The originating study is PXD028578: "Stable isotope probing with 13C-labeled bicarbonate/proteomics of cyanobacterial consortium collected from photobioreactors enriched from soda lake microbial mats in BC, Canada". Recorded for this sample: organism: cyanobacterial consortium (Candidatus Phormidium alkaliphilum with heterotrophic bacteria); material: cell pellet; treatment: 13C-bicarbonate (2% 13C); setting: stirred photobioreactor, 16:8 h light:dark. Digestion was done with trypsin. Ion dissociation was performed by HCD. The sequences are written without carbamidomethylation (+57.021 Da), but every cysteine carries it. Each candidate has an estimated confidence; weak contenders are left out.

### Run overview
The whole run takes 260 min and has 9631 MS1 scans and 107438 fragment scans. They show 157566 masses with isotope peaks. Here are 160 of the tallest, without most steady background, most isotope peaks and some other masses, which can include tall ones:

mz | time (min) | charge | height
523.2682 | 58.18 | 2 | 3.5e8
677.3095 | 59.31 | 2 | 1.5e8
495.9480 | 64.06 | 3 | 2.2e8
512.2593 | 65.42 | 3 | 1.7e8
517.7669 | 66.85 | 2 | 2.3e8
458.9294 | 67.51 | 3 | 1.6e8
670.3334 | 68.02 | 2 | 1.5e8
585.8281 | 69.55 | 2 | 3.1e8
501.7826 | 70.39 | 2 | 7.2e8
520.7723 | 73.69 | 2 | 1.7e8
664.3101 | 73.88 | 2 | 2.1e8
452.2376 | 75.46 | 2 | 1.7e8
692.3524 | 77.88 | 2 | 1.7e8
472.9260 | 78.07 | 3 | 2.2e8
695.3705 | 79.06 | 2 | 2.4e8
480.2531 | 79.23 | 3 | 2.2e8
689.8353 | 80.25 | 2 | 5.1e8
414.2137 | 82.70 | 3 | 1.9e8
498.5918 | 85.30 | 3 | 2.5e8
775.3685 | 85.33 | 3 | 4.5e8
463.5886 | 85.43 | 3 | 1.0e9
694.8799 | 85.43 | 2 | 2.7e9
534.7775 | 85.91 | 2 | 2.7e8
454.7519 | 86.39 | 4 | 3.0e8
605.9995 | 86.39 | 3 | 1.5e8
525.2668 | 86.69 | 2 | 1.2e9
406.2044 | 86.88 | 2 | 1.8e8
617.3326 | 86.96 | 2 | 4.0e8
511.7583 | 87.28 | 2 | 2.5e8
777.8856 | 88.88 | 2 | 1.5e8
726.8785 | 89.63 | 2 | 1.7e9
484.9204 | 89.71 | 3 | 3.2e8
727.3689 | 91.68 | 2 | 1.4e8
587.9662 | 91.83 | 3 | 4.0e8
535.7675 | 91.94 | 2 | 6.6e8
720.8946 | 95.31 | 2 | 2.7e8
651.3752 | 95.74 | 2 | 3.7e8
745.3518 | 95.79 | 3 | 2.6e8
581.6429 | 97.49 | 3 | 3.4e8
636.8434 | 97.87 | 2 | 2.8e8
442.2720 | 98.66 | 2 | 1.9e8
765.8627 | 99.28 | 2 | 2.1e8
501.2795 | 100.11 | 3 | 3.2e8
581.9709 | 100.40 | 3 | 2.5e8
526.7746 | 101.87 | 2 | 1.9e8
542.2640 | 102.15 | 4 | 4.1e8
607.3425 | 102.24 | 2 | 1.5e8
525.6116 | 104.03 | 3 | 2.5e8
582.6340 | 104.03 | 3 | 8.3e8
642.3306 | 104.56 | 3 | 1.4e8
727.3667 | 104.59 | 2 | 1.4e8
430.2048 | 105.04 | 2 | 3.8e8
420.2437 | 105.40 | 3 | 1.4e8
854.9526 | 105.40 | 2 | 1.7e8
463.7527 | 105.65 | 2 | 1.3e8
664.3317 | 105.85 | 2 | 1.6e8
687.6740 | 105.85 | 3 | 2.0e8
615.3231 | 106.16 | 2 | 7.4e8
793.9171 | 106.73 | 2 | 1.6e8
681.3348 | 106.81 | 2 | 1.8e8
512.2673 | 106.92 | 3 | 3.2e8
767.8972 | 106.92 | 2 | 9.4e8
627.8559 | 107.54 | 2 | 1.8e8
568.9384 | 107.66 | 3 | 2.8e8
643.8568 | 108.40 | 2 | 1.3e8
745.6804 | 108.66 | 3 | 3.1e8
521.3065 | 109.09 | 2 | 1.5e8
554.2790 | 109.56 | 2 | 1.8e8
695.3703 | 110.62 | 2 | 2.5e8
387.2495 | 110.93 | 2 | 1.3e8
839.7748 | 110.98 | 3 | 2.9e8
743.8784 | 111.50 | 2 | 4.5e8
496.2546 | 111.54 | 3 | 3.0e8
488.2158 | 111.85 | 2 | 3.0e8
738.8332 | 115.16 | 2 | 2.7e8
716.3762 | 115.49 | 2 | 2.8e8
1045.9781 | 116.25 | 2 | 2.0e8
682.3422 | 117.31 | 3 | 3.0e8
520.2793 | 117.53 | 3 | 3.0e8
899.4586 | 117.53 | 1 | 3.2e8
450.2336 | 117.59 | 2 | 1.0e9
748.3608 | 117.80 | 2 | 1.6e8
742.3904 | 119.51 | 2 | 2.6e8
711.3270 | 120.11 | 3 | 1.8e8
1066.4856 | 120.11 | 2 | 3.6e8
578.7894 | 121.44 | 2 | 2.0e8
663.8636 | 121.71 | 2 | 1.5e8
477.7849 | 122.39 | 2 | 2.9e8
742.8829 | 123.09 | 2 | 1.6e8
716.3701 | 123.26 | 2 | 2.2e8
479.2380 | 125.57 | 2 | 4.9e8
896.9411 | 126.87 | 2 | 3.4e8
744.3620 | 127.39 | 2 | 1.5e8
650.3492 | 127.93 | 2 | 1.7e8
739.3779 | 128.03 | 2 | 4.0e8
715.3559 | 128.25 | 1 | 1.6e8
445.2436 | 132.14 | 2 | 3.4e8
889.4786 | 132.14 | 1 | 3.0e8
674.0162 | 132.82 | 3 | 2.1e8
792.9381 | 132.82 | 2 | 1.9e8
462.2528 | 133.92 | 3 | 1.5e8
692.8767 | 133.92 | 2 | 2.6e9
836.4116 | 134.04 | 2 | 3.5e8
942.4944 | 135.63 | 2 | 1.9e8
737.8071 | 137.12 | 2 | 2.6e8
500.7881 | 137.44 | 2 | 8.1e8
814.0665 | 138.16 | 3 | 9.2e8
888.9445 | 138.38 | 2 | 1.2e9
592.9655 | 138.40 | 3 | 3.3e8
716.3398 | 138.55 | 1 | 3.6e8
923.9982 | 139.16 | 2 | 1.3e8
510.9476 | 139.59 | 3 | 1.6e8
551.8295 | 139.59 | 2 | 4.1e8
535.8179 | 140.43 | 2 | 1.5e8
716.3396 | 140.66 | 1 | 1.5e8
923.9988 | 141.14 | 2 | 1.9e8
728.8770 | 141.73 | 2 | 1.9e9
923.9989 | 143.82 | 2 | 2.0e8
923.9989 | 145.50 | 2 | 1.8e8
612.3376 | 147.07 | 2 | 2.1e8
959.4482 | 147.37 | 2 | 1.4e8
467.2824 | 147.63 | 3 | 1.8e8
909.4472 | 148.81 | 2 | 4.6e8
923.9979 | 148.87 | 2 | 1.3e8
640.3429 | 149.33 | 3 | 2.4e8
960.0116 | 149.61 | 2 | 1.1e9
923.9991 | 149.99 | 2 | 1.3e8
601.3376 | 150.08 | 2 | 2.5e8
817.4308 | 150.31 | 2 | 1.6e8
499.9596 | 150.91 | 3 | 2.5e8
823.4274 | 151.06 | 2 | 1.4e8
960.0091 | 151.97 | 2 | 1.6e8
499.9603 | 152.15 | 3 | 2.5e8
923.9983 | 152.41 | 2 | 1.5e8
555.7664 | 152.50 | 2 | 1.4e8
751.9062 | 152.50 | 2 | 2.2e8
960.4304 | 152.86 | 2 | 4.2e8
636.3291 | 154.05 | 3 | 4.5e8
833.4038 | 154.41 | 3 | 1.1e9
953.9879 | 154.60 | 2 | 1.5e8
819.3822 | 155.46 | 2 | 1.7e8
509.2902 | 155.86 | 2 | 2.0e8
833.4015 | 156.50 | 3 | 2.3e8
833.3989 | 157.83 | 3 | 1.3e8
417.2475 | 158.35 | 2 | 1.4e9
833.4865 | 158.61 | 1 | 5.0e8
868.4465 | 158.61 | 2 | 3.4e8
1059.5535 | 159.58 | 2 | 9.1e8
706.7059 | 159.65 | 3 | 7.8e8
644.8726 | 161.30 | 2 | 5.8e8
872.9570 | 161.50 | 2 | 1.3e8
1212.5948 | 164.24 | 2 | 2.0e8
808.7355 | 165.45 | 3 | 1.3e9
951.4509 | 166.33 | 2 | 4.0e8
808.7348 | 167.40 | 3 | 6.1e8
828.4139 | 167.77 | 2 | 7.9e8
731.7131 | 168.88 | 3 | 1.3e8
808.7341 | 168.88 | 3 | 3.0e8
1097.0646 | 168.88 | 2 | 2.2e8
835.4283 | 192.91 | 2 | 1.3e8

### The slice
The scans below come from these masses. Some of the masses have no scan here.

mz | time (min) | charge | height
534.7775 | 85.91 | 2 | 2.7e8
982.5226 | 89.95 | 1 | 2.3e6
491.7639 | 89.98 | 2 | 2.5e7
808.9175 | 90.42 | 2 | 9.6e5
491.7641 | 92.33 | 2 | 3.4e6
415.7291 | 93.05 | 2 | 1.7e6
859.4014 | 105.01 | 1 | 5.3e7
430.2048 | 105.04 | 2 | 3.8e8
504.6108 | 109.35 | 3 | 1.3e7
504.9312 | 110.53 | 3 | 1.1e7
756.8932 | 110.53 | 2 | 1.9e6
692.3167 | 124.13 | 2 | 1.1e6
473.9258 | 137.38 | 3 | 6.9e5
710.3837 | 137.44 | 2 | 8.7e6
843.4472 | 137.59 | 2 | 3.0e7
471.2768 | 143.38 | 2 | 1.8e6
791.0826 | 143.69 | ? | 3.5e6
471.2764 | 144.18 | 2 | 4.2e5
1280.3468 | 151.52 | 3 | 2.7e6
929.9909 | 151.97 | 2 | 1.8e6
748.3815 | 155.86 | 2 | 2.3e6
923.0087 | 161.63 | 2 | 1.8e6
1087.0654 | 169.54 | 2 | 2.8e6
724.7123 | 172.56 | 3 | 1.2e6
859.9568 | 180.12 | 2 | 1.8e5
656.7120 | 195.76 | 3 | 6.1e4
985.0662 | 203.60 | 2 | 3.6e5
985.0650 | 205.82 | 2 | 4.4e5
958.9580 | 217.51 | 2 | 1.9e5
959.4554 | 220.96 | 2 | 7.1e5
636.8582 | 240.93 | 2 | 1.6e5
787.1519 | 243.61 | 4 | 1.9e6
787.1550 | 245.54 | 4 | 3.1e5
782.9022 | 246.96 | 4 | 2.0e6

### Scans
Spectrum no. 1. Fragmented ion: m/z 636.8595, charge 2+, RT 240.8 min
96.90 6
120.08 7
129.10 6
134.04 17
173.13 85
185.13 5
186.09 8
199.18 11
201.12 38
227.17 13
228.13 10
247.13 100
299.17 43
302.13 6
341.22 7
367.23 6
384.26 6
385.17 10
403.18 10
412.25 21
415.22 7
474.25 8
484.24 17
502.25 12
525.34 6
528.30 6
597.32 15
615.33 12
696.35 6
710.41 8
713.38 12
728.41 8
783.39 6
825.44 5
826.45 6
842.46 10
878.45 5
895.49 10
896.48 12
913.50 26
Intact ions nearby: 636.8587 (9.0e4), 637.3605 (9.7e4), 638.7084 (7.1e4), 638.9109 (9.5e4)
Marked peaks:
134.04 y1
247.13 y2
201.12 b2
403.18 b4
502.25 b5
615.33 b6
728.41 b7
842.46 b8
913.50 b9
385.17 b4-H2O
484.24 b5-H2O
597.32 b6-H2O
710.41 b7-H2O
825.44 b8-NH3
895.49 b9-H2O
173.13 a2
474.25 a5
185.13 int AI
186.09 int NA
199.18 int LL-CO
227.17 int LL
228.13 int LN
299.17 int LNA
302.13 int SDV
341.22 int LLN
412.25 int LLNA
415.22 int LSDV
What it could be: {"SLSDVLLNAILD": "fairly high"}

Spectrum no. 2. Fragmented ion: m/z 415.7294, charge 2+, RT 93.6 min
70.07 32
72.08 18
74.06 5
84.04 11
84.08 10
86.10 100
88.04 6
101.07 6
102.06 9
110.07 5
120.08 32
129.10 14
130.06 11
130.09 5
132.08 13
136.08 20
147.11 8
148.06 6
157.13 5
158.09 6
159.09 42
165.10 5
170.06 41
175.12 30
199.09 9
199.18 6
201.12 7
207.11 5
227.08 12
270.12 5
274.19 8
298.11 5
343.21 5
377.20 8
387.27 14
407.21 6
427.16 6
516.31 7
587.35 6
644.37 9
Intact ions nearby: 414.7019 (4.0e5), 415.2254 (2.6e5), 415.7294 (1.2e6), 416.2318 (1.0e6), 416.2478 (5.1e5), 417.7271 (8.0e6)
Marked peaks:
175.12 y1
274.19 y2
387.27 y3
516.31 y4
587.35 y5
644.37 y6
158.09 y1-NH3
407.21 precursor-NH3^2+
72.08 Imm-V
84.04 Imm-E-H2O
86.10 Imm-L/I
102.06 Imm-E
159.09 Imm-W
What it could be: {"WGAELVR": "high"}

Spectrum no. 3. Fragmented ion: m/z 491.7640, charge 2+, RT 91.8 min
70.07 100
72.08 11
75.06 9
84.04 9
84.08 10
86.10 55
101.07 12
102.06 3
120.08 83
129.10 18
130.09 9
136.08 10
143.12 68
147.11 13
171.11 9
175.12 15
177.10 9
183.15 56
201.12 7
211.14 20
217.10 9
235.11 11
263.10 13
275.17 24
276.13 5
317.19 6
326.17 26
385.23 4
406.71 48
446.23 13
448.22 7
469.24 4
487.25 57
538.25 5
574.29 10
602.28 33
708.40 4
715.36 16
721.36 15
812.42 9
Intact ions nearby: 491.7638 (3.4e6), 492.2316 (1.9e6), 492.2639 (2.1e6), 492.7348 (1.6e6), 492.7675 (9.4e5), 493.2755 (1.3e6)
Marked peaks:
147.11 y1
275.17 y3
487.25 y5
602.28 y6
715.36 y7
812.42 y8
406.71 y8^2+
171.11 b2
129.10 y1-H2O
130.09 y1-NH3
201.12 y2-NH3
469.24 y5-H2O
143.12 a2
183.15 int IP-CO
211.14 int IP
326.17 int PLD
538.25 int PLDPD
70.07 Imm-P
84.08 Imm-K-NH3
86.10 Imm-L/I
What it could be: {"GIPLDPDGAK": "high"}

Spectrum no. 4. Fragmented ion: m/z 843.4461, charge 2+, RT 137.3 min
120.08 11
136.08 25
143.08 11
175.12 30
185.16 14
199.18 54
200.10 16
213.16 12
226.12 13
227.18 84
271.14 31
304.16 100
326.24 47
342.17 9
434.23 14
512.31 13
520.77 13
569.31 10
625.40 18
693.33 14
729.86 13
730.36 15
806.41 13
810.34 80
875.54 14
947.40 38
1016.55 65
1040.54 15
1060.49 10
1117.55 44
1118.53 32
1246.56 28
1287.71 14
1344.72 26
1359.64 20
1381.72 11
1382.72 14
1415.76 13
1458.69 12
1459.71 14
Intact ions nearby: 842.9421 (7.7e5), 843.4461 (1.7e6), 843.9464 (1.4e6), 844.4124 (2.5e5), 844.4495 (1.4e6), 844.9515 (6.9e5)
Marked peaks:
434.23 y4
693.33 y6
806.41 y7
1016.55 y9
1287.71 y12
1344.72 y13
1415.76 y14
143.08 b2
271.14 b3
569.31 b7
What it could be: {"AAQAGGLTPILCVGETK": "high"}
Probably mixed in: IIVIEGLHPMYDER, 2+, precursor 842.94. Ions: y1 175.12, b2 227.18, y2 304.16, b3 326.24, b6 625.40, y6 810.34, b8 875.54, y7 947.40, y8 1060.49, y10 1246.56, y11 1359.64, b12 1381.72

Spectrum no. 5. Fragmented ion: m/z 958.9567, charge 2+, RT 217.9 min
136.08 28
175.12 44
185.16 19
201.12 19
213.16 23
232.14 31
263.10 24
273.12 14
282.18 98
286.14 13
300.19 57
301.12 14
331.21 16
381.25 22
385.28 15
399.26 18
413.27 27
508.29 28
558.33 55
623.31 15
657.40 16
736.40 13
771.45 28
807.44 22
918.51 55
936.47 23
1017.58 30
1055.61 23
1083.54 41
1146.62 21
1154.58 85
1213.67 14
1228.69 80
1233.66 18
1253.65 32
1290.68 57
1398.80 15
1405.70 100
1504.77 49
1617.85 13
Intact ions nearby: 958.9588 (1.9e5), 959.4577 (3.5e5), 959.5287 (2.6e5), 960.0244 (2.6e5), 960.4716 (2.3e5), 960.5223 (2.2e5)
Marked peaks:
175.12 y1
508.29 y4
623.31 y5
736.40 y6
807.44 y7
936.47 y8
1083.54 y9
1154.58 y10
1253.65 y11
263.10 b2
273.12 int SGQ
What it could be: {"FN(+0.98)ESGQVAFEALDSVFR": "high"}

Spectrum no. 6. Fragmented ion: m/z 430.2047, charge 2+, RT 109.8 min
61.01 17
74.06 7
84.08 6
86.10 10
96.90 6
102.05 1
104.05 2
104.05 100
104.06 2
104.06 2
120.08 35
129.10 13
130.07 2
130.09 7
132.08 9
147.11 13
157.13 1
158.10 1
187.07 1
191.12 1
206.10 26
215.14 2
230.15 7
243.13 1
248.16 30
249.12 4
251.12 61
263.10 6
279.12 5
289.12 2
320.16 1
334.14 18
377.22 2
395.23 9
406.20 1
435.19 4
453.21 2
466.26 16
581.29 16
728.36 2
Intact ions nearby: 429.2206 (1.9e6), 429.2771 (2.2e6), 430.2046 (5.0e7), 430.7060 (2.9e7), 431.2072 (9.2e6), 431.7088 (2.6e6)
Marked peaks:
147.11 y1
248.16 y2
395.23 y3
466.26 y4
581.29 y5
728.36 y6
279.12 b2
129.10 y1-H2O
130.09 y1-NH3
230.15 y2-H2O
377.22 y3-H2O
251.12 a2
187.07 int DA
249.12 int FT
263.10 int FD
320.16 int AFT
334.14 int FDA
435.19 int DAFT
74.06 Imm-T
84.08 Imm-K-NH3
104.05 Imm-M
120.08 Imm-F
What it could be: {"MFDAFTK": "high"}

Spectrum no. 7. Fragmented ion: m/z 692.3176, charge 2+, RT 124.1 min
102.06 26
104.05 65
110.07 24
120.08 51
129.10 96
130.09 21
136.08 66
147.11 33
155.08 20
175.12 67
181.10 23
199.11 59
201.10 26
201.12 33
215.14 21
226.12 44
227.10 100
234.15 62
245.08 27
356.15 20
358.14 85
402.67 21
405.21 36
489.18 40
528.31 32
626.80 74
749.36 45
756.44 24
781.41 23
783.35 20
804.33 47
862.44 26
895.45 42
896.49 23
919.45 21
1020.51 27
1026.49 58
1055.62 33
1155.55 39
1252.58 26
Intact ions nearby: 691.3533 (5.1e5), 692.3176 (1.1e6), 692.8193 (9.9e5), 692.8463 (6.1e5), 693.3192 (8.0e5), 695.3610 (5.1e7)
Marked peaks:
147.11 y1
234.15 y2
781.41 y7
895.45 y8
1026.49 y9
1252.58 y11
626.80 y11^2+
358.14 b3
489.18 b4
129.10 y1-H2O
130.09 y1-NH3
201.10 a2
102.06 Imm-E
104.05 Imm-M
120.08 Imm-F
What it could be: {"MPEMNGTEFLSK": "high"}

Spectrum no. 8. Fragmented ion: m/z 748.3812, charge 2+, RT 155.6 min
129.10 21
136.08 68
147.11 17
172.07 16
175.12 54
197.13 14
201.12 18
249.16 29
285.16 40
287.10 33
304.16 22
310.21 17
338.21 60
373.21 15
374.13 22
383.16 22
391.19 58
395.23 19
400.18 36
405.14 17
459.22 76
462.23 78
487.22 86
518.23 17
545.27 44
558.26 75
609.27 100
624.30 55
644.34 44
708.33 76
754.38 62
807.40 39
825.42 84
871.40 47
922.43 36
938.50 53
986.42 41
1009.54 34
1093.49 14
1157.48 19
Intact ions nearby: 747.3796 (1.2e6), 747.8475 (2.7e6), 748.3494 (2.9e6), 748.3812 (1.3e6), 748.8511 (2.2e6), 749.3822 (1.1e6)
Marked peaks:
147.11 y1
754.38 y7
825.42 y8
938.50 y9
1009.54 y10
374.13 b3
487.22 b4
558.26 b5
129.10 y1-H2O
459.22 a4
What it could be: {"(-17.03)-QFDIALAGGQDHLK": "fairly high"}

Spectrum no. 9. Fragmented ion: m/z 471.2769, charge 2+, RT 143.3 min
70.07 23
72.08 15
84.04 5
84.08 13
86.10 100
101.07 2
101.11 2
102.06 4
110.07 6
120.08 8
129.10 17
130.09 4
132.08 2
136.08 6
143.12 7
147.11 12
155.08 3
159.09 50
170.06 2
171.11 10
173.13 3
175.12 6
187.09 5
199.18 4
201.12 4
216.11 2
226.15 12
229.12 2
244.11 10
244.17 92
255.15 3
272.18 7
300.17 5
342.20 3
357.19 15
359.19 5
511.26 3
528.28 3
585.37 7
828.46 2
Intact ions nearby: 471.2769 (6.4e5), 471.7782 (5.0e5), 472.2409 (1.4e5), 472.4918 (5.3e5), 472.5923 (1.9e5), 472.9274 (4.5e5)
Marked peaks:
147.11 y1
244.17 y2
359.19 y3
585.37 y5
828.46 y7
171.11 b2
357.19 b3
129.10 y1-H2O
130.09 y1-NH3
226.15 y2-H2O
143.12 a2
201.12 int ID-CO
216.11 int GW-CO
229.12 int ID
244.11 int GW
272.18 int WL-CO
300.17 int WL
342.20 int LID
528.28 int WLID
70.07 Imm-P
84.08 Imm-K-NH3
86.10 Imm-L/I
101.11 Imm-K
159.09 Imm-W
What it could be: {"LGWLIDPK": "low", "IGWLIDPK": "low"}

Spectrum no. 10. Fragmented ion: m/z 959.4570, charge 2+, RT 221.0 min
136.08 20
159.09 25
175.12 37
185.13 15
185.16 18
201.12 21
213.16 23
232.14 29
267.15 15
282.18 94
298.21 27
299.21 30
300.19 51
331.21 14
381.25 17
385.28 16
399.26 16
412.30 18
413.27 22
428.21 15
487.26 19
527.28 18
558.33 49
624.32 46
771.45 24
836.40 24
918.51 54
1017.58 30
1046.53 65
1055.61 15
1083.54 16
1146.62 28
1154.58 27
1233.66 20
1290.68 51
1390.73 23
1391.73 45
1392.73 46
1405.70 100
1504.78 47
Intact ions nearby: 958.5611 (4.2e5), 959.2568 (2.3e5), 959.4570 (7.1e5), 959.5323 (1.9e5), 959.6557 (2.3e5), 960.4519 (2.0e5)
Marked peaks:
175.12 y1
1083.54 y9
1154.58 y10
What it could be: {"FN(+0.98)ESGQVAFEALDSVFR with an M+1 precursor": "low"}

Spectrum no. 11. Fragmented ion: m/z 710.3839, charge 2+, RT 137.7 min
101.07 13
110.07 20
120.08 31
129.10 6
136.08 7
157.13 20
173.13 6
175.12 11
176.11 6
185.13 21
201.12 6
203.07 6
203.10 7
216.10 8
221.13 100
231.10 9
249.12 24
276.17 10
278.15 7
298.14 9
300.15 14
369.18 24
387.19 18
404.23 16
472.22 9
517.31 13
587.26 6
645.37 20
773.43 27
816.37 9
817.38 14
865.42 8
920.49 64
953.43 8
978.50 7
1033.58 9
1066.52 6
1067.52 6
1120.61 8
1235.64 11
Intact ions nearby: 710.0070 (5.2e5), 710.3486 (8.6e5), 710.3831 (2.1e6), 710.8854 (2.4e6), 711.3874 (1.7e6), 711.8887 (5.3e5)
Marked peaks:
175.12 y1
276.17 y2
404.23 y3
517.31 y4
645.37 y5
773.43 y6
920.49 y7
1033.58 y8
1120.61 y9
1235.64 y10
185.13 b2
300.15 b3
387.19 b4
369.18 b4-H2O
157.13 a2
173.13 int SI-CO
201.12 int SI
203.07 int DS
101.07 Imm-Q
120.08 Imm-F
What it could be: {"IADSIFQQIQTR": "fairly high"}

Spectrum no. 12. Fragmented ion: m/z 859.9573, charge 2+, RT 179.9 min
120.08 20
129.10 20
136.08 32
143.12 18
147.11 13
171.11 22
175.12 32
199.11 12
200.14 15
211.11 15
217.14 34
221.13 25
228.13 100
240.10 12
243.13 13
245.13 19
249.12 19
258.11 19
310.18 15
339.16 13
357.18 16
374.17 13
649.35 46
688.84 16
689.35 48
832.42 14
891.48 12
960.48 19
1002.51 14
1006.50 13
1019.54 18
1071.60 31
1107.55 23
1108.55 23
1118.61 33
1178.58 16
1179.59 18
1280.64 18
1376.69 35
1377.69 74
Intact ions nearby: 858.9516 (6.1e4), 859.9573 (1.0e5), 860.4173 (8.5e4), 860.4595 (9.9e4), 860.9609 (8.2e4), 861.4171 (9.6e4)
Marked peaks:
147.11 y1
310.18 y2
649.35 y5
891.48 y7
1019.54 y8
1118.61 y9
245.13 b2
374.17 b3
129.10 y1-H2O
1002.51 y8-NH3
217.14 a2
339.16 int EQV-H2O
357.18 int EQV
136.08 Imm-Y
What it could be: {"MLEQVVQELPEIYK": "high"}

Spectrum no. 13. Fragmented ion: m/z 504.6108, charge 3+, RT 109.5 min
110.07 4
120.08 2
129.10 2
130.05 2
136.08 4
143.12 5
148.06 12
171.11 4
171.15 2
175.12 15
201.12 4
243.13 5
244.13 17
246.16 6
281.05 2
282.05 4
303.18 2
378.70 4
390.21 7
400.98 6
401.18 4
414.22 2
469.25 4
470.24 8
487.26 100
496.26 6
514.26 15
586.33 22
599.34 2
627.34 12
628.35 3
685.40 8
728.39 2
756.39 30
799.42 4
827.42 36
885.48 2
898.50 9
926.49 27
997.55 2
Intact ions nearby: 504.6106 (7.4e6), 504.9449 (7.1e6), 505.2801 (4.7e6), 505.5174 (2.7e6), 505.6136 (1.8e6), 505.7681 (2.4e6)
Marked peaks: none made
What it could be: no peptide assigned

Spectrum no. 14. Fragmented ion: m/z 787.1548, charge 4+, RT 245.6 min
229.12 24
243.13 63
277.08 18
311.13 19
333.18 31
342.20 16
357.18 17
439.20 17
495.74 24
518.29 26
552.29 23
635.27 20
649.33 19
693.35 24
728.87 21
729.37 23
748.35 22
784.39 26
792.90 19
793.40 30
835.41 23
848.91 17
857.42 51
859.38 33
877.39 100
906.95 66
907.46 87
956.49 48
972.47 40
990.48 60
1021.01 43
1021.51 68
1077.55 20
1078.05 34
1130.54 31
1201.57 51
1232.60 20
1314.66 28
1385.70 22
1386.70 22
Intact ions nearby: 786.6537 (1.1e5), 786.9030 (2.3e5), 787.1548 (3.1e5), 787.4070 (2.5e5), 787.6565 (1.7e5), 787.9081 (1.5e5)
Marked peaks:
333.18 y3
518.29 y5
649.33 y6
835.41 y7
972.47 y8
1130.54 y10
1201.57 y11
1314.66 y12
1385.70 y13
693.35 y13^2+
728.87 y14^2+
792.90 y15^2+
857.42 y16^2+
906.95 y17^2+
956.49 y18^2+
1021.01 y19^2+
1077.55 y20^2+
277.08 b2
635.27 b6
748.35 b7
877.39 b8
990.48 b9
1232.60 b11
784.39 y15-NH3^2+
848.91 y16-NH3^2+
859.38 b8-H2O
229.12 int EV
243.13 int LE
342.20 int IEV
357.18 int VEQ
729.37 y14^2+ M+1
793.40 y15^2+ M+1
907.46 y17^2+ M+1
1021.51 y19^2+ M+1
1078.05 y20^2+ M+1
1386.70 y13 M+1
What it could be: {"M(+15.99)ESTLGLEIIEVVEQAAIASAHWMGKGEK with an M+2 precursor": "high"}

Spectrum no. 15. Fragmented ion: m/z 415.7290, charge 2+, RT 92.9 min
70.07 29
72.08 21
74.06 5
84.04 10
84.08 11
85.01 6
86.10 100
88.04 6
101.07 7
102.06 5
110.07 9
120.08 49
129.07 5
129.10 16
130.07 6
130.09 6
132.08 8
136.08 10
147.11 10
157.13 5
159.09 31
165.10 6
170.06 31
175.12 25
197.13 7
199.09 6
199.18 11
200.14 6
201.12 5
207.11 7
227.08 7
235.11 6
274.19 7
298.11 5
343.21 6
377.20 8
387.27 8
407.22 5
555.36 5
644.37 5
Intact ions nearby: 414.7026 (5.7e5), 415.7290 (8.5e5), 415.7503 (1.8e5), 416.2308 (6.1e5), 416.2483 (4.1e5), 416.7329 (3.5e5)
Same precursor as scan 2. The peaks in common include that scan's y1, y2, y3 and y6.
Marked peaks:
175.12 y1
274.19 y2
387.27 y3
644.37 y6
407.22 precursor-NH3^2+
72.08 Imm-V
84.04 Imm-E-H2O
86.10 Imm-L/I
102.06 Imm-E
159.09 Imm-W
What it could be: {"WGAELVR": "high"}

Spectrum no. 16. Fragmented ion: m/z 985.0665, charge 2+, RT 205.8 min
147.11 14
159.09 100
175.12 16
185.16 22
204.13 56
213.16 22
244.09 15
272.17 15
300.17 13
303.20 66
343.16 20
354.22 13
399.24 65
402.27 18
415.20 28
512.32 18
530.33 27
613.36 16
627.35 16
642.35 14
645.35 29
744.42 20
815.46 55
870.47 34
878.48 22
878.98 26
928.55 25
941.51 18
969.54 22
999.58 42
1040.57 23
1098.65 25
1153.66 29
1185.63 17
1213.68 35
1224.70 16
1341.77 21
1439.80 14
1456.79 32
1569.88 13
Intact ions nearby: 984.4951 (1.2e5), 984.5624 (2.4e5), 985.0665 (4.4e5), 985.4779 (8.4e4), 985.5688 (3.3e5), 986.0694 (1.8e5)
Marked peaks:
147.11 y1
204.13 y2
303.20 y3
402.27 y4
530.33 y5
645.35 y6
744.42 y7
815.46 y8
928.55 y9
999.58 y10
1098.65 y11
1213.68 y12
1341.77 y13
1456.79 y14
1569.88 y15
878.48 y16^2+
213.16 b2
399.24 b3
512.32 b4
627.35 b5
870.47 b7
969.54 b8
1040.57 b9
1153.66 b10
1224.70 b11
185.16 a2
244.09 int DQ
272.17 int LW-CO
300.17 int LW
343.16 int VDQ
415.20 int WLD
159.09 Imm-W
878.98 y16^2+ M+1
What it could be: {"VLWLDKDVAIAVDQVVGK with an M+1 precursor": "high"}

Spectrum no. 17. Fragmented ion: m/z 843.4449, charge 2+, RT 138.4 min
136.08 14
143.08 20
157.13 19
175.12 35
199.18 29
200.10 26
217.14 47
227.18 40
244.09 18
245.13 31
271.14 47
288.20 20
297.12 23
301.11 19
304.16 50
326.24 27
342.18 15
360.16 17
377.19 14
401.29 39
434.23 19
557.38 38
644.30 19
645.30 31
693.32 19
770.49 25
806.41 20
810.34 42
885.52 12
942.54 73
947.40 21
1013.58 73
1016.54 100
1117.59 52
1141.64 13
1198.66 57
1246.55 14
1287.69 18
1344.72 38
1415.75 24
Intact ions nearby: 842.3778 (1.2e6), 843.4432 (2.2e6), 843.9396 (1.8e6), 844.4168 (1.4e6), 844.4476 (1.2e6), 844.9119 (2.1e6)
The same precursor as scan 4. Shared peaks include scan 4's b3, y4, y6, y7, y9, y12, y13 and y14.
Marked peaks:
434.23 y4
693.32 y6
806.41 y7
1016.54 y9
1117.59 y10
1287.69 y12
1344.72 y13
1415.75 y14
143.08 b2
271.14 b3
342.18 b4
What it could be: {"AAQAGGLTPILCVGETK": "high"}

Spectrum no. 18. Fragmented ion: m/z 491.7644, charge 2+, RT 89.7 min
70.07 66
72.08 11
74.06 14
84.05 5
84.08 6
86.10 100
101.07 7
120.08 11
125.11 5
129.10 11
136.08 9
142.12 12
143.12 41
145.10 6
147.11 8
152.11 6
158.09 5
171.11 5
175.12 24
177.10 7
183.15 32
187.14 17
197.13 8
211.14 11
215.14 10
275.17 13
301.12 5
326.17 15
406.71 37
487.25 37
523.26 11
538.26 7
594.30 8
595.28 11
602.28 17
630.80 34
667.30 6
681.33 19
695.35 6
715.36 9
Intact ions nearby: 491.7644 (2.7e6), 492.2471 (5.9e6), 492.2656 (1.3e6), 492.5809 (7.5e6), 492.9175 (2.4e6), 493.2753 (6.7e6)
The same precursor as scan 3, but 2 min earlier. Shared peaks include scan 3's b2, y1, y3, y5, y6, y7 and y8^2+.
Marked peaks:
147.11 y1
275.17 y3
487.25 y5
602.28 y6
715.36 y7
406.71 y8^2+
171.11 b2
129.10 y1-H2O
143.12 a2
183.15 int IP-CO
211.14 int IP
326.17 int PLD
70.07 Imm-P
84.08 Imm-K-NH3
86.10 Imm-L/I
What it could be: {"GIPLDPDGAK": "high"}

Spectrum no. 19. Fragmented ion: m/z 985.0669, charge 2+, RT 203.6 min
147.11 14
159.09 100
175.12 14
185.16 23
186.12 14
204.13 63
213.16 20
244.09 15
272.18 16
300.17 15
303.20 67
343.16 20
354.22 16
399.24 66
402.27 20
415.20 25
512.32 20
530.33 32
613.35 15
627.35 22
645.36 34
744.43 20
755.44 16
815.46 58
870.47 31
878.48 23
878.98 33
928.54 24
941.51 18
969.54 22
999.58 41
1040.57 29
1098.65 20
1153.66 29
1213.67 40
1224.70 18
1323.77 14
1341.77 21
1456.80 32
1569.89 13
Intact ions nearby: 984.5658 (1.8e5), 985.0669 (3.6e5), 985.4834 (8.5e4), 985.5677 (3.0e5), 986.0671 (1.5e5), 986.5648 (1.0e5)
Marked peaks:
147.11 y1
204.13 y2
303.20 y3
402.27 y4
530.33 y5
645.36 y6
744.43 y7
815.46 y8
928.54 y9
999.58 y10
1098.65 y11
1213.67 y12
1341.77 y13
1456.80 y14
1569.89 y15
878.48 y16^2+
213.16 b2
399.24 b3
512.32 b4
627.35 b5
755.44 b6
870.47 b7
969.54 b8
1040.57 b9
1153.66 b10
1224.70 b11
1323.77 b12
186.12 y2-H2O
185.16 a2
244.09 int DQ
272.18 int LW-CO
300.17 int LW
343.16 int VDQ
415.20 int WLD
159.09 Imm-W
878.98 y16^2+ M+1
What it could be: {"VLWLDKDVAIAVDQVVGK with an M+1 precursor": "high"}

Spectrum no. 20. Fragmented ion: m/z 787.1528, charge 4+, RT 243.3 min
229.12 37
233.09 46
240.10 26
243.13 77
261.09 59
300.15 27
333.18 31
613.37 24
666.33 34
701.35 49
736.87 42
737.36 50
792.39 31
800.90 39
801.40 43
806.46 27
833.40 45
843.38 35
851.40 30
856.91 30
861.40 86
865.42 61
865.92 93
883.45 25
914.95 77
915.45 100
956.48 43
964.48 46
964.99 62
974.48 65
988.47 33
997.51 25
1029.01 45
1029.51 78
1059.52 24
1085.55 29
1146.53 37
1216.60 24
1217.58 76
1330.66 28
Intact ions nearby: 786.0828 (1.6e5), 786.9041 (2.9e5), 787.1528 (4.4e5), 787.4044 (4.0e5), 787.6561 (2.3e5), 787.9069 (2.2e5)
Marked peaks:
333.18 y3
851.40 y7
988.47 y8
1146.53 y10
1217.58 y11
1330.66 y12
701.35 y13^2+
736.87 y14^2+
800.90 y15^2+
865.42 y16^2+
914.95 y17^2+
964.48 y18^2+
1029.01 y19^2+
1085.55 y20^2+
261.09 b2
861.40 b8
974.48 b9
1216.60 b11
792.39 y15-NH3^2+
856.91 y16-NH3^2+
843.38 b8-H2O
956.48 b9-H2O
233.09 a2
833.40 a8
229.12 int EV
243.13 int LE
300.15 int GLE
737.36 y14^2+ M+1
801.40 y15^2+ M+1
865.92 y16^2+ M+1
915.45 y17^2+ M+1
964.99 y18^2+ M+1
1029.51 y19^2+ M+1
What it could be: {"MESTLGLEIIEVVEQAAIASAHWM(+15.99)GKGEK with an M+2 precursor": "high"}

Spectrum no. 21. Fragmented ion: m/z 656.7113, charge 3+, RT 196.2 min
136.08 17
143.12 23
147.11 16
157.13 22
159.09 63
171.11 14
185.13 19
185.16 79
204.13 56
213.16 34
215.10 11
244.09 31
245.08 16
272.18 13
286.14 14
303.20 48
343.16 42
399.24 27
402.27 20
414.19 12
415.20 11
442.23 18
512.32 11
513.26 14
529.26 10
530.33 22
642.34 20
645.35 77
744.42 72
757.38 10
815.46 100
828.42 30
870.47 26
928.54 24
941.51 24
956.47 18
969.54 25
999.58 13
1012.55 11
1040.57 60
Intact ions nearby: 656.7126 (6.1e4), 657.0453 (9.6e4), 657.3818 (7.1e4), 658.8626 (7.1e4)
Marked peaks:
147.11 y1
204.13 y2
303.20 y3
402.27 y4
530.33 y5
645.35 y6
744.42 y7
815.46 y8
928.54 y9
999.58 y10
213.16 b2
399.24 b3
512.32 b4
870.47 b7
969.54 b8
1040.57 b9
185.16 a2
143.12 int VA-CO
157.13 int AI-CO
171.11 int VA
185.13 int AI
215.10 int DV
244.09 int DQ
286.14 int DVA
343.16 int VDQ
415.20 int WLD
442.23 int VDQV
159.09 Imm-W
What it could be: {"VLWLDKDVAIAVDQVVGK": "high"}

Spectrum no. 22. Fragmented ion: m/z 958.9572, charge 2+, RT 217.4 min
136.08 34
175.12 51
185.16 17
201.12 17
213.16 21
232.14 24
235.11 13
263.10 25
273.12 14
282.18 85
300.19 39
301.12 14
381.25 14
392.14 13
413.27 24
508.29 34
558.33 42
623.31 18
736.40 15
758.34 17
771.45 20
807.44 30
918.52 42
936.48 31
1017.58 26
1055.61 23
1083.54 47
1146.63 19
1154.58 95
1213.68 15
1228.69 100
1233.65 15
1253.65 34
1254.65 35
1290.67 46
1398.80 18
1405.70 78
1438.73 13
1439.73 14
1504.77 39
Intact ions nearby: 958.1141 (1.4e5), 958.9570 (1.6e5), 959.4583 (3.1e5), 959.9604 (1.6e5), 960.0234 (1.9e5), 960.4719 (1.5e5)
Same precursor as scan 5. Recurring here: scan 5's y4, y5, y6, y7, y8, y9, y10 and y11.
Marked peaks:
175.12 y1
508.29 y4
623.31 y5
736.40 y6
807.44 y7
936.48 y8
1083.54 y9
1154.58 y10
1253.65 y11
1438.73 y13
263.10 b2
392.14 b3
235.11 a2
273.12 int SGQ
1254.65 y11 M+1
1439.73 y13 M+1
What it could be: {"FN(+0.98)ESGQVAFEALDSVFR": "high"}

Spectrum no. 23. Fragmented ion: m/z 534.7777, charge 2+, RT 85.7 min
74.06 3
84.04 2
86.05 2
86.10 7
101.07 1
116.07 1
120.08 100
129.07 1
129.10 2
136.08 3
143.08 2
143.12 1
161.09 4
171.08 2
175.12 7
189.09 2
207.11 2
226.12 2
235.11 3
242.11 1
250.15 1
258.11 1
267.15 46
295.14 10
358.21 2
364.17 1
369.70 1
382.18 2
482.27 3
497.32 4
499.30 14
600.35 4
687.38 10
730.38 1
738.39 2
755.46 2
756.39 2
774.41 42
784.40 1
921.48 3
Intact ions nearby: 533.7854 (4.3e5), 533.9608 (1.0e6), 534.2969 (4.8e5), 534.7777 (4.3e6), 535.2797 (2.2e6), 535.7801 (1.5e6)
Marked peaks: none made
What it could be: none found

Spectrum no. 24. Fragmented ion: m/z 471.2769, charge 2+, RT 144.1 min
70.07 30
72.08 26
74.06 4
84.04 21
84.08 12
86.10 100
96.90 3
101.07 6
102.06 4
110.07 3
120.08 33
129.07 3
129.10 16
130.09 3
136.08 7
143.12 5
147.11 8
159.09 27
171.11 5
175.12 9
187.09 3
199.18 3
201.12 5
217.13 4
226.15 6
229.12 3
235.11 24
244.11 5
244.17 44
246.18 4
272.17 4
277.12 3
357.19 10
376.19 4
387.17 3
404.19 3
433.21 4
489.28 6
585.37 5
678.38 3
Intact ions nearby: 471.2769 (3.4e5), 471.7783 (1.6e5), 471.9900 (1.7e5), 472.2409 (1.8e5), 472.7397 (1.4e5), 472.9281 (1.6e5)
Marked peaks:
147.11 y1
244.17 y2
585.37 y5
171.11 b2
357.19 b3
129.10 y1-H2O
130.09 y1-NH3
226.15 y2-H2O
143.12 a2
201.12 int ID-CO
229.12 int ID
70.07 Imm-P
84.08 Imm-K-NH3
86.10 Imm-L/I
159.09 Imm-W
What it could be: {"LGWLIDPK": "low", "IGWLIDPK": "low"}

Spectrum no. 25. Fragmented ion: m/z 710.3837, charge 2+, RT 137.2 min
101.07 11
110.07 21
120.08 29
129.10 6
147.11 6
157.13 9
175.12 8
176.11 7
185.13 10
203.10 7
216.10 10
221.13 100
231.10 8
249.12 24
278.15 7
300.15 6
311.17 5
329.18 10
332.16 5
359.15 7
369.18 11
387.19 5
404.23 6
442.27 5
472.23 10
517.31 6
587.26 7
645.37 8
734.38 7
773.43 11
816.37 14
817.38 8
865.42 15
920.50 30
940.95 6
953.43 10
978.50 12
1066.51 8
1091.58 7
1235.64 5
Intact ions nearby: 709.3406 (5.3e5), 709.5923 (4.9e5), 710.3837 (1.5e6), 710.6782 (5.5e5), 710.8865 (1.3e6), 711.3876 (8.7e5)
Marked peaks:
175.12 y1
734.38 y7
865.42 y8
978.50 y9
1091.58 y10
216.10 b2
329.18 b3
442.27 b4
311.17 b3-H2O
What it could be: {"NTLLIMTSNIGSR": "high"}
Probably mixed in: IADSIFQQIQTR, 2+, precursor 710.38. Ions: b2 185.13, b3 300.15, b4 387.19, y3 404.23, y4 517.31, y5 645.37, y6 773.43, y7 920.50, y10 1235.64

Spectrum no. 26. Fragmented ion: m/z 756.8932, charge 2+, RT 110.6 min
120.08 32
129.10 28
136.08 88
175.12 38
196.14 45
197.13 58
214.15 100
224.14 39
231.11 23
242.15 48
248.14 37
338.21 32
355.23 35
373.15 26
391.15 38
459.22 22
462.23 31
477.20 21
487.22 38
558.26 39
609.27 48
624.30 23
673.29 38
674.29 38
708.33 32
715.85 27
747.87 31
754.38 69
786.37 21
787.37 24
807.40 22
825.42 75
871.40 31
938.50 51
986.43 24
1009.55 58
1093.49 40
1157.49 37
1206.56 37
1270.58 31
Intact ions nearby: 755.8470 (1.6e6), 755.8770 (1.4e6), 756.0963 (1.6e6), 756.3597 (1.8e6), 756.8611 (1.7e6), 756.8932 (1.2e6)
Relative to scan 8, the neutral mass is about 17.02 Da heavier. Shared peaks include that scan's y7, y8, y9 and y10.
Marked peaks:
754.38 y7
825.42 y8
938.50 y9
1009.55 y10
129.10 y1-H2O
807.40 y8-H2O
373.15 b3-H2O
487.22 b4-NH3
558.26 b5-NH3
248.14 a2
242.15 int LAG
120.08 Imm-F
What it could be: {"QFDIALAGGQDHLK": "fairly high"}

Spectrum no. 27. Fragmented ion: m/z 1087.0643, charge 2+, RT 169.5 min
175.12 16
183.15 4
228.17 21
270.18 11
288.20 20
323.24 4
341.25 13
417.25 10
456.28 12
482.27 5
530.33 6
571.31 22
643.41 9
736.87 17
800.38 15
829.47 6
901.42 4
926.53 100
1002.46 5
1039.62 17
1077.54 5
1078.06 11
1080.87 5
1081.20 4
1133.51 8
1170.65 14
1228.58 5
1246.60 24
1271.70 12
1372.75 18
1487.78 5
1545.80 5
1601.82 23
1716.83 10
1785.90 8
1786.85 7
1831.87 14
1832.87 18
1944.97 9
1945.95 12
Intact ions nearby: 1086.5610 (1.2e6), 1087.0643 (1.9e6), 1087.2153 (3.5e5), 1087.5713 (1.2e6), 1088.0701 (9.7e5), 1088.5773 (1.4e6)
Marked peaks:
175.12 y1
288.20 y2
417.25 y3
530.33 y4
643.41 y5
829.47 y7
926.53 y8
1039.62 y9
1170.65 y10
1271.70 y11
1372.75 y12
1487.78 y13
1601.82 y15
1716.83 y16
1831.87 y17
1944.97 y18
228.17 b2
341.25 b3
456.28 b4
571.31 b5
800.38 b8
901.42 b9
1002.46 b10
1133.51 b11
1246.60 b12
323.24 b3-H2O
1228.58 b12-H2O
1077.54 precursor-H2O^2+
1078.06 precursor-NH3^2+
1832.87 y17 M+1
What it could be: {"VKIDDGGDTTMLPGELIELR with an M+1 precursor": "high"}

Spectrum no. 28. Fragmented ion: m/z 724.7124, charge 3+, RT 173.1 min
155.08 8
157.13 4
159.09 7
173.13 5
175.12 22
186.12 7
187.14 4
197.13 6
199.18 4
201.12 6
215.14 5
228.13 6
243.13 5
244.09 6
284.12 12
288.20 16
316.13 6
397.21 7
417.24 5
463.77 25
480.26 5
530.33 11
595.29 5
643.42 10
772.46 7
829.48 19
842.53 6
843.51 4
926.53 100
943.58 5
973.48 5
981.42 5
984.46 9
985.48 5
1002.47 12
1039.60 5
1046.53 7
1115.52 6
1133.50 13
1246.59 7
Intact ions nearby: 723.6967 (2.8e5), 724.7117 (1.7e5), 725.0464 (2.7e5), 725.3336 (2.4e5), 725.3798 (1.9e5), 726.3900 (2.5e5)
Marked peaks:
175.12 y1
288.20 y2
417.24 y3
530.33 y4
643.42 y5
772.46 y6
829.48 y7
926.53 y8
463.77 y8^2+
1039.60 y9
1002.47 b10
1133.50 b11
1246.59 b12
984.46 b10-H2O
155.08 int PG
215.14 int EL-CO
243.13 int EL
284.12 int PGE
397.21 int LPGE
What it could be: {"VKIDDGGDTTMLPGELIELR": "high"}

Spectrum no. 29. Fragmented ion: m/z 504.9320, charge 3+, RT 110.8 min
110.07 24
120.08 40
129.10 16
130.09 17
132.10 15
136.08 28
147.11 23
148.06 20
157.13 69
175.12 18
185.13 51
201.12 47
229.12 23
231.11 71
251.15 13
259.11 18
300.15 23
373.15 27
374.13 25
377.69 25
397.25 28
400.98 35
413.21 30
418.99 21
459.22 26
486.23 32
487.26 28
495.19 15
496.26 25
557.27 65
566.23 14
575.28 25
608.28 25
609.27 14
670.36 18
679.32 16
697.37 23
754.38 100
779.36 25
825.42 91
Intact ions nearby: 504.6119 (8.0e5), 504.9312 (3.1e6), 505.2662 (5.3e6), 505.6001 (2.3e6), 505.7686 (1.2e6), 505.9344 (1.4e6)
Relative to scan 8, this peptide measures about 17.03 Da heavier. Recurring here: that scan's y1, y7 and y8. Shifted by that mass: scan 8's b5 to 575.28.
Marked peaks:
147.11 y1
397.25 y3
697.37 y6
754.38 y7
377.69 y7^2+
825.42 y8
413.21 y8^2+
575.28 b5
129.10 y1-H2O
130.09 y1-NH3
259.11 b2-NH3
373.15 b3-H2O
374.13 b3-NH3
486.23 b4-H2O
557.27 b5-H2O
670.36 b6-H2O
157.13 int IA-CO
185.13 int IA
201.12 int DI-CO
229.12 int DI
251.15 int HL
300.15 int DIA
110.07 Imm-H
120.08 Imm-F
What it could be: {"QFDIALAGGQDHLK": "fairly high"}

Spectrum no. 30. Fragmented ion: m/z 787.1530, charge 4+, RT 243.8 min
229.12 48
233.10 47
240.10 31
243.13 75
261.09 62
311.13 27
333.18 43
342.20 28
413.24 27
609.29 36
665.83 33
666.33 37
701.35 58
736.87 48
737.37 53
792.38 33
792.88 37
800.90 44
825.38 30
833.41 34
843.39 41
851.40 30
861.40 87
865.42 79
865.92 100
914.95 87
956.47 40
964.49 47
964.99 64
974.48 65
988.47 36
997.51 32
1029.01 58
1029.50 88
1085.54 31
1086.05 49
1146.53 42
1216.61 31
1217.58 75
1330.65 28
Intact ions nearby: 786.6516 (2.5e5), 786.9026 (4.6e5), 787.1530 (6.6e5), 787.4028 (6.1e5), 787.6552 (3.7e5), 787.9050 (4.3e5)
Marked peaks:
333.18 y3
851.40 y7
988.47 y8
1146.53 y10
1217.58 y11
609.29 y11^2+
1330.65 y12
665.83 y12^2+
701.35 y13^2+
736.87 y14^2+
800.90 y15^2+
865.42 y16^2+
914.95 y17^2+
964.49 y18^2+
1029.01 y19^2+
1085.54 y20^2+
261.09 b2
861.40 b8
974.48 b9
1216.61 b11
792.38 y15-NH3^2+
843.39 b8-H2O
956.47 b9-H2O
233.10 a2
229.12 int EV
243.13 int LE
342.20 int IEV
413.24 int LGLE
666.33 y12^2+ M+1
737.37 y14^2+ M+1
792.88 y15-NH3^2+ M+1
865.92 y16^2+ M+1
964.99 y18^2+ M+1
1029.50 y19^2+ M+1
1086.05 y20^2+ M+1
What it could be: {"MESTLGLEIIEVVEQAAIASAHWM(+15.99)GKGEK with an M+2 precursor": "high"}

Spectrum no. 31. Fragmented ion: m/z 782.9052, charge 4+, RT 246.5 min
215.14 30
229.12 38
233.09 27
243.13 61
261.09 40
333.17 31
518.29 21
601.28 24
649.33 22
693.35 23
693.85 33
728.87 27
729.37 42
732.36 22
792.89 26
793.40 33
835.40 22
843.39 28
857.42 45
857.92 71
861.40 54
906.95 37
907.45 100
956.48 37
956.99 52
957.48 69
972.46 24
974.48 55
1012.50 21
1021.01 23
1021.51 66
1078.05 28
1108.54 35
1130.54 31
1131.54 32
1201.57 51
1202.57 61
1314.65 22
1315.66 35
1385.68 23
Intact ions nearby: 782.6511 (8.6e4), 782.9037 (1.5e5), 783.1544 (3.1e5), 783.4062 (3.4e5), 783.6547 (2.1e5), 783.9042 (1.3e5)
Marked peaks:
333.17 y3
518.29 y5
649.33 y6
835.40 y7
972.46 y8
1130.54 y10
1201.57 y11
601.28 y11^2+
1314.65 y12
1385.68 y13
693.35 y13^2+
728.87 y14^2+
792.89 y15^2+
857.42 y16^2+
906.95 y17^2+
956.48 y18^2+
1021.01 y19^2+
261.09 b2
732.36 b7
861.40 b8
974.48 b9
1315.66 b12
1012.50 y19-NH3^2+
843.39 b8-H2O
233.09 a2
215.14 int TL
229.12 int EV
243.13 int LE
693.85 y13^2+ M+1
729.37 y14^2+ M+1
793.40 y15^2+ M+1
857.92 y16^2+ M+1
907.45 y17^2+ M+1
956.99 y18^2+ M+1
957.48 y18^2+ M+2
1021.51 y19^2+ M+1
1131.54 y10 M+1
1202.57 y11 M+1
What it could be: {"MESTLGLEIIEVVEQAAIASAHWMGKGEK with an M+1 precursor": "high"}

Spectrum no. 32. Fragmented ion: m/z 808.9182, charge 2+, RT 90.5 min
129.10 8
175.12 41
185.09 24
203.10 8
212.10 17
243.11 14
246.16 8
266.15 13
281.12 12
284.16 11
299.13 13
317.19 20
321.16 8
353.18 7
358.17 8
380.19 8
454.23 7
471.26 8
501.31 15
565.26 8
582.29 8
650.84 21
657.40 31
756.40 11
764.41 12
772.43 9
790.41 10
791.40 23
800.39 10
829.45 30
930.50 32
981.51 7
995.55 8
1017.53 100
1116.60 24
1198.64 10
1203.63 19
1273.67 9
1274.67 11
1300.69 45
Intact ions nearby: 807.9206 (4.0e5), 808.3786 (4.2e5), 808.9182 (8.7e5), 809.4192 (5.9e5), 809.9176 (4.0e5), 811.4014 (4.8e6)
Marked peaks:
175.12 y1
246.16 y2
317.19 y3
501.31 y5
657.40 y7
772.43 y8
829.45 y9
930.50 y10
1017.53 y11
1116.60 y12
1203.63 y13
1300.69 y14
650.84 y14^2+
203.10 b2
185.09 b2-H2O
299.13 b3-H2O
582.29 b6-H2O
212.10 int NP
266.15 int PSV-H2O
284.16 int PSV
What it could be: {"TTNPSVSTGDGVAIAAR": "high"}

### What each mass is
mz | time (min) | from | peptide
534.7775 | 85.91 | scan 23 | unknown
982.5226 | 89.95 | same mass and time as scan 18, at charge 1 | GIPLDPDGAK
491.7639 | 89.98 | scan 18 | GIPLDPDGAK
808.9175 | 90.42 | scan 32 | TTNPSVSTGDGVAIAAR
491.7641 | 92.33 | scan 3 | GIPLDPDGAK
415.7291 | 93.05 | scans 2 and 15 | WGAELVR
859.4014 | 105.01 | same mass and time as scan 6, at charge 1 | MFDAFTK
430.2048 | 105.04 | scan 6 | MFDAFTK
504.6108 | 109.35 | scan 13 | unknown
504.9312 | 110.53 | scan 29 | QFDIALAGGQDHLK
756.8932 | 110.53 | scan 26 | QFDIALAGGQDHLK
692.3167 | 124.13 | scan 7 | MPEMNGTEFLSK
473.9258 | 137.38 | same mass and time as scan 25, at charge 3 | NTLLIMTSNIGSR
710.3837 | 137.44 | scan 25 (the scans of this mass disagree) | NTLLIMTSNIGSR
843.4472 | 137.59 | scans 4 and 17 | AAQAGGLTPILCVGETK
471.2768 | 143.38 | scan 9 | LGWLIDPK (I or L uncertain)
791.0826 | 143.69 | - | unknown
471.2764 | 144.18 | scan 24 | LGWLIDPK (I or L uncertain)
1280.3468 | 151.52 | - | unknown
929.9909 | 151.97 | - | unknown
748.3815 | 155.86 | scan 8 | (-17.03)-QFDIALAGGQDHLK
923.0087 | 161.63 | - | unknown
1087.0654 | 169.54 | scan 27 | VKIDDGGDTTMLPGELIELR with an M+1 precursor
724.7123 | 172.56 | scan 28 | VKIDDGGDTTMLPGELIELR
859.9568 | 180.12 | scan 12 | MLEQVVQELPEIYK
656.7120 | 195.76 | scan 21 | VLWLDKDVAIAVDQVVGK
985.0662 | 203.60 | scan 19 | VLWLDKDVAIAVDQVVGK with an M+1 precursor
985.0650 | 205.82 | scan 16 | VLWLDKDVAIAVDQVVGK with an M+1 precursor
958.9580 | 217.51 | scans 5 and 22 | FN(+0.98)ESGQVAFEALDSVFR
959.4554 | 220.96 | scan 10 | FN(+0.98)ESGQVAFEALDSVFR with an M+1 precursor (only a guess)
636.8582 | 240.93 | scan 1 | SLSDVLLNAILD
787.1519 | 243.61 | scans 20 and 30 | MESTLGLEIIEVVEQAAIASAHWM(+15.99)GKGEK with an M+2 precursor
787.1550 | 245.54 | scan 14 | M(+15.99)ESTLGLEIIEVVEQAAIASAHWMGKGEK with an M+2 precursor
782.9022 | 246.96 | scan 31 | MESTLGLEIIEVVEQAAIASAHWMGKGEK with an M+1 precursor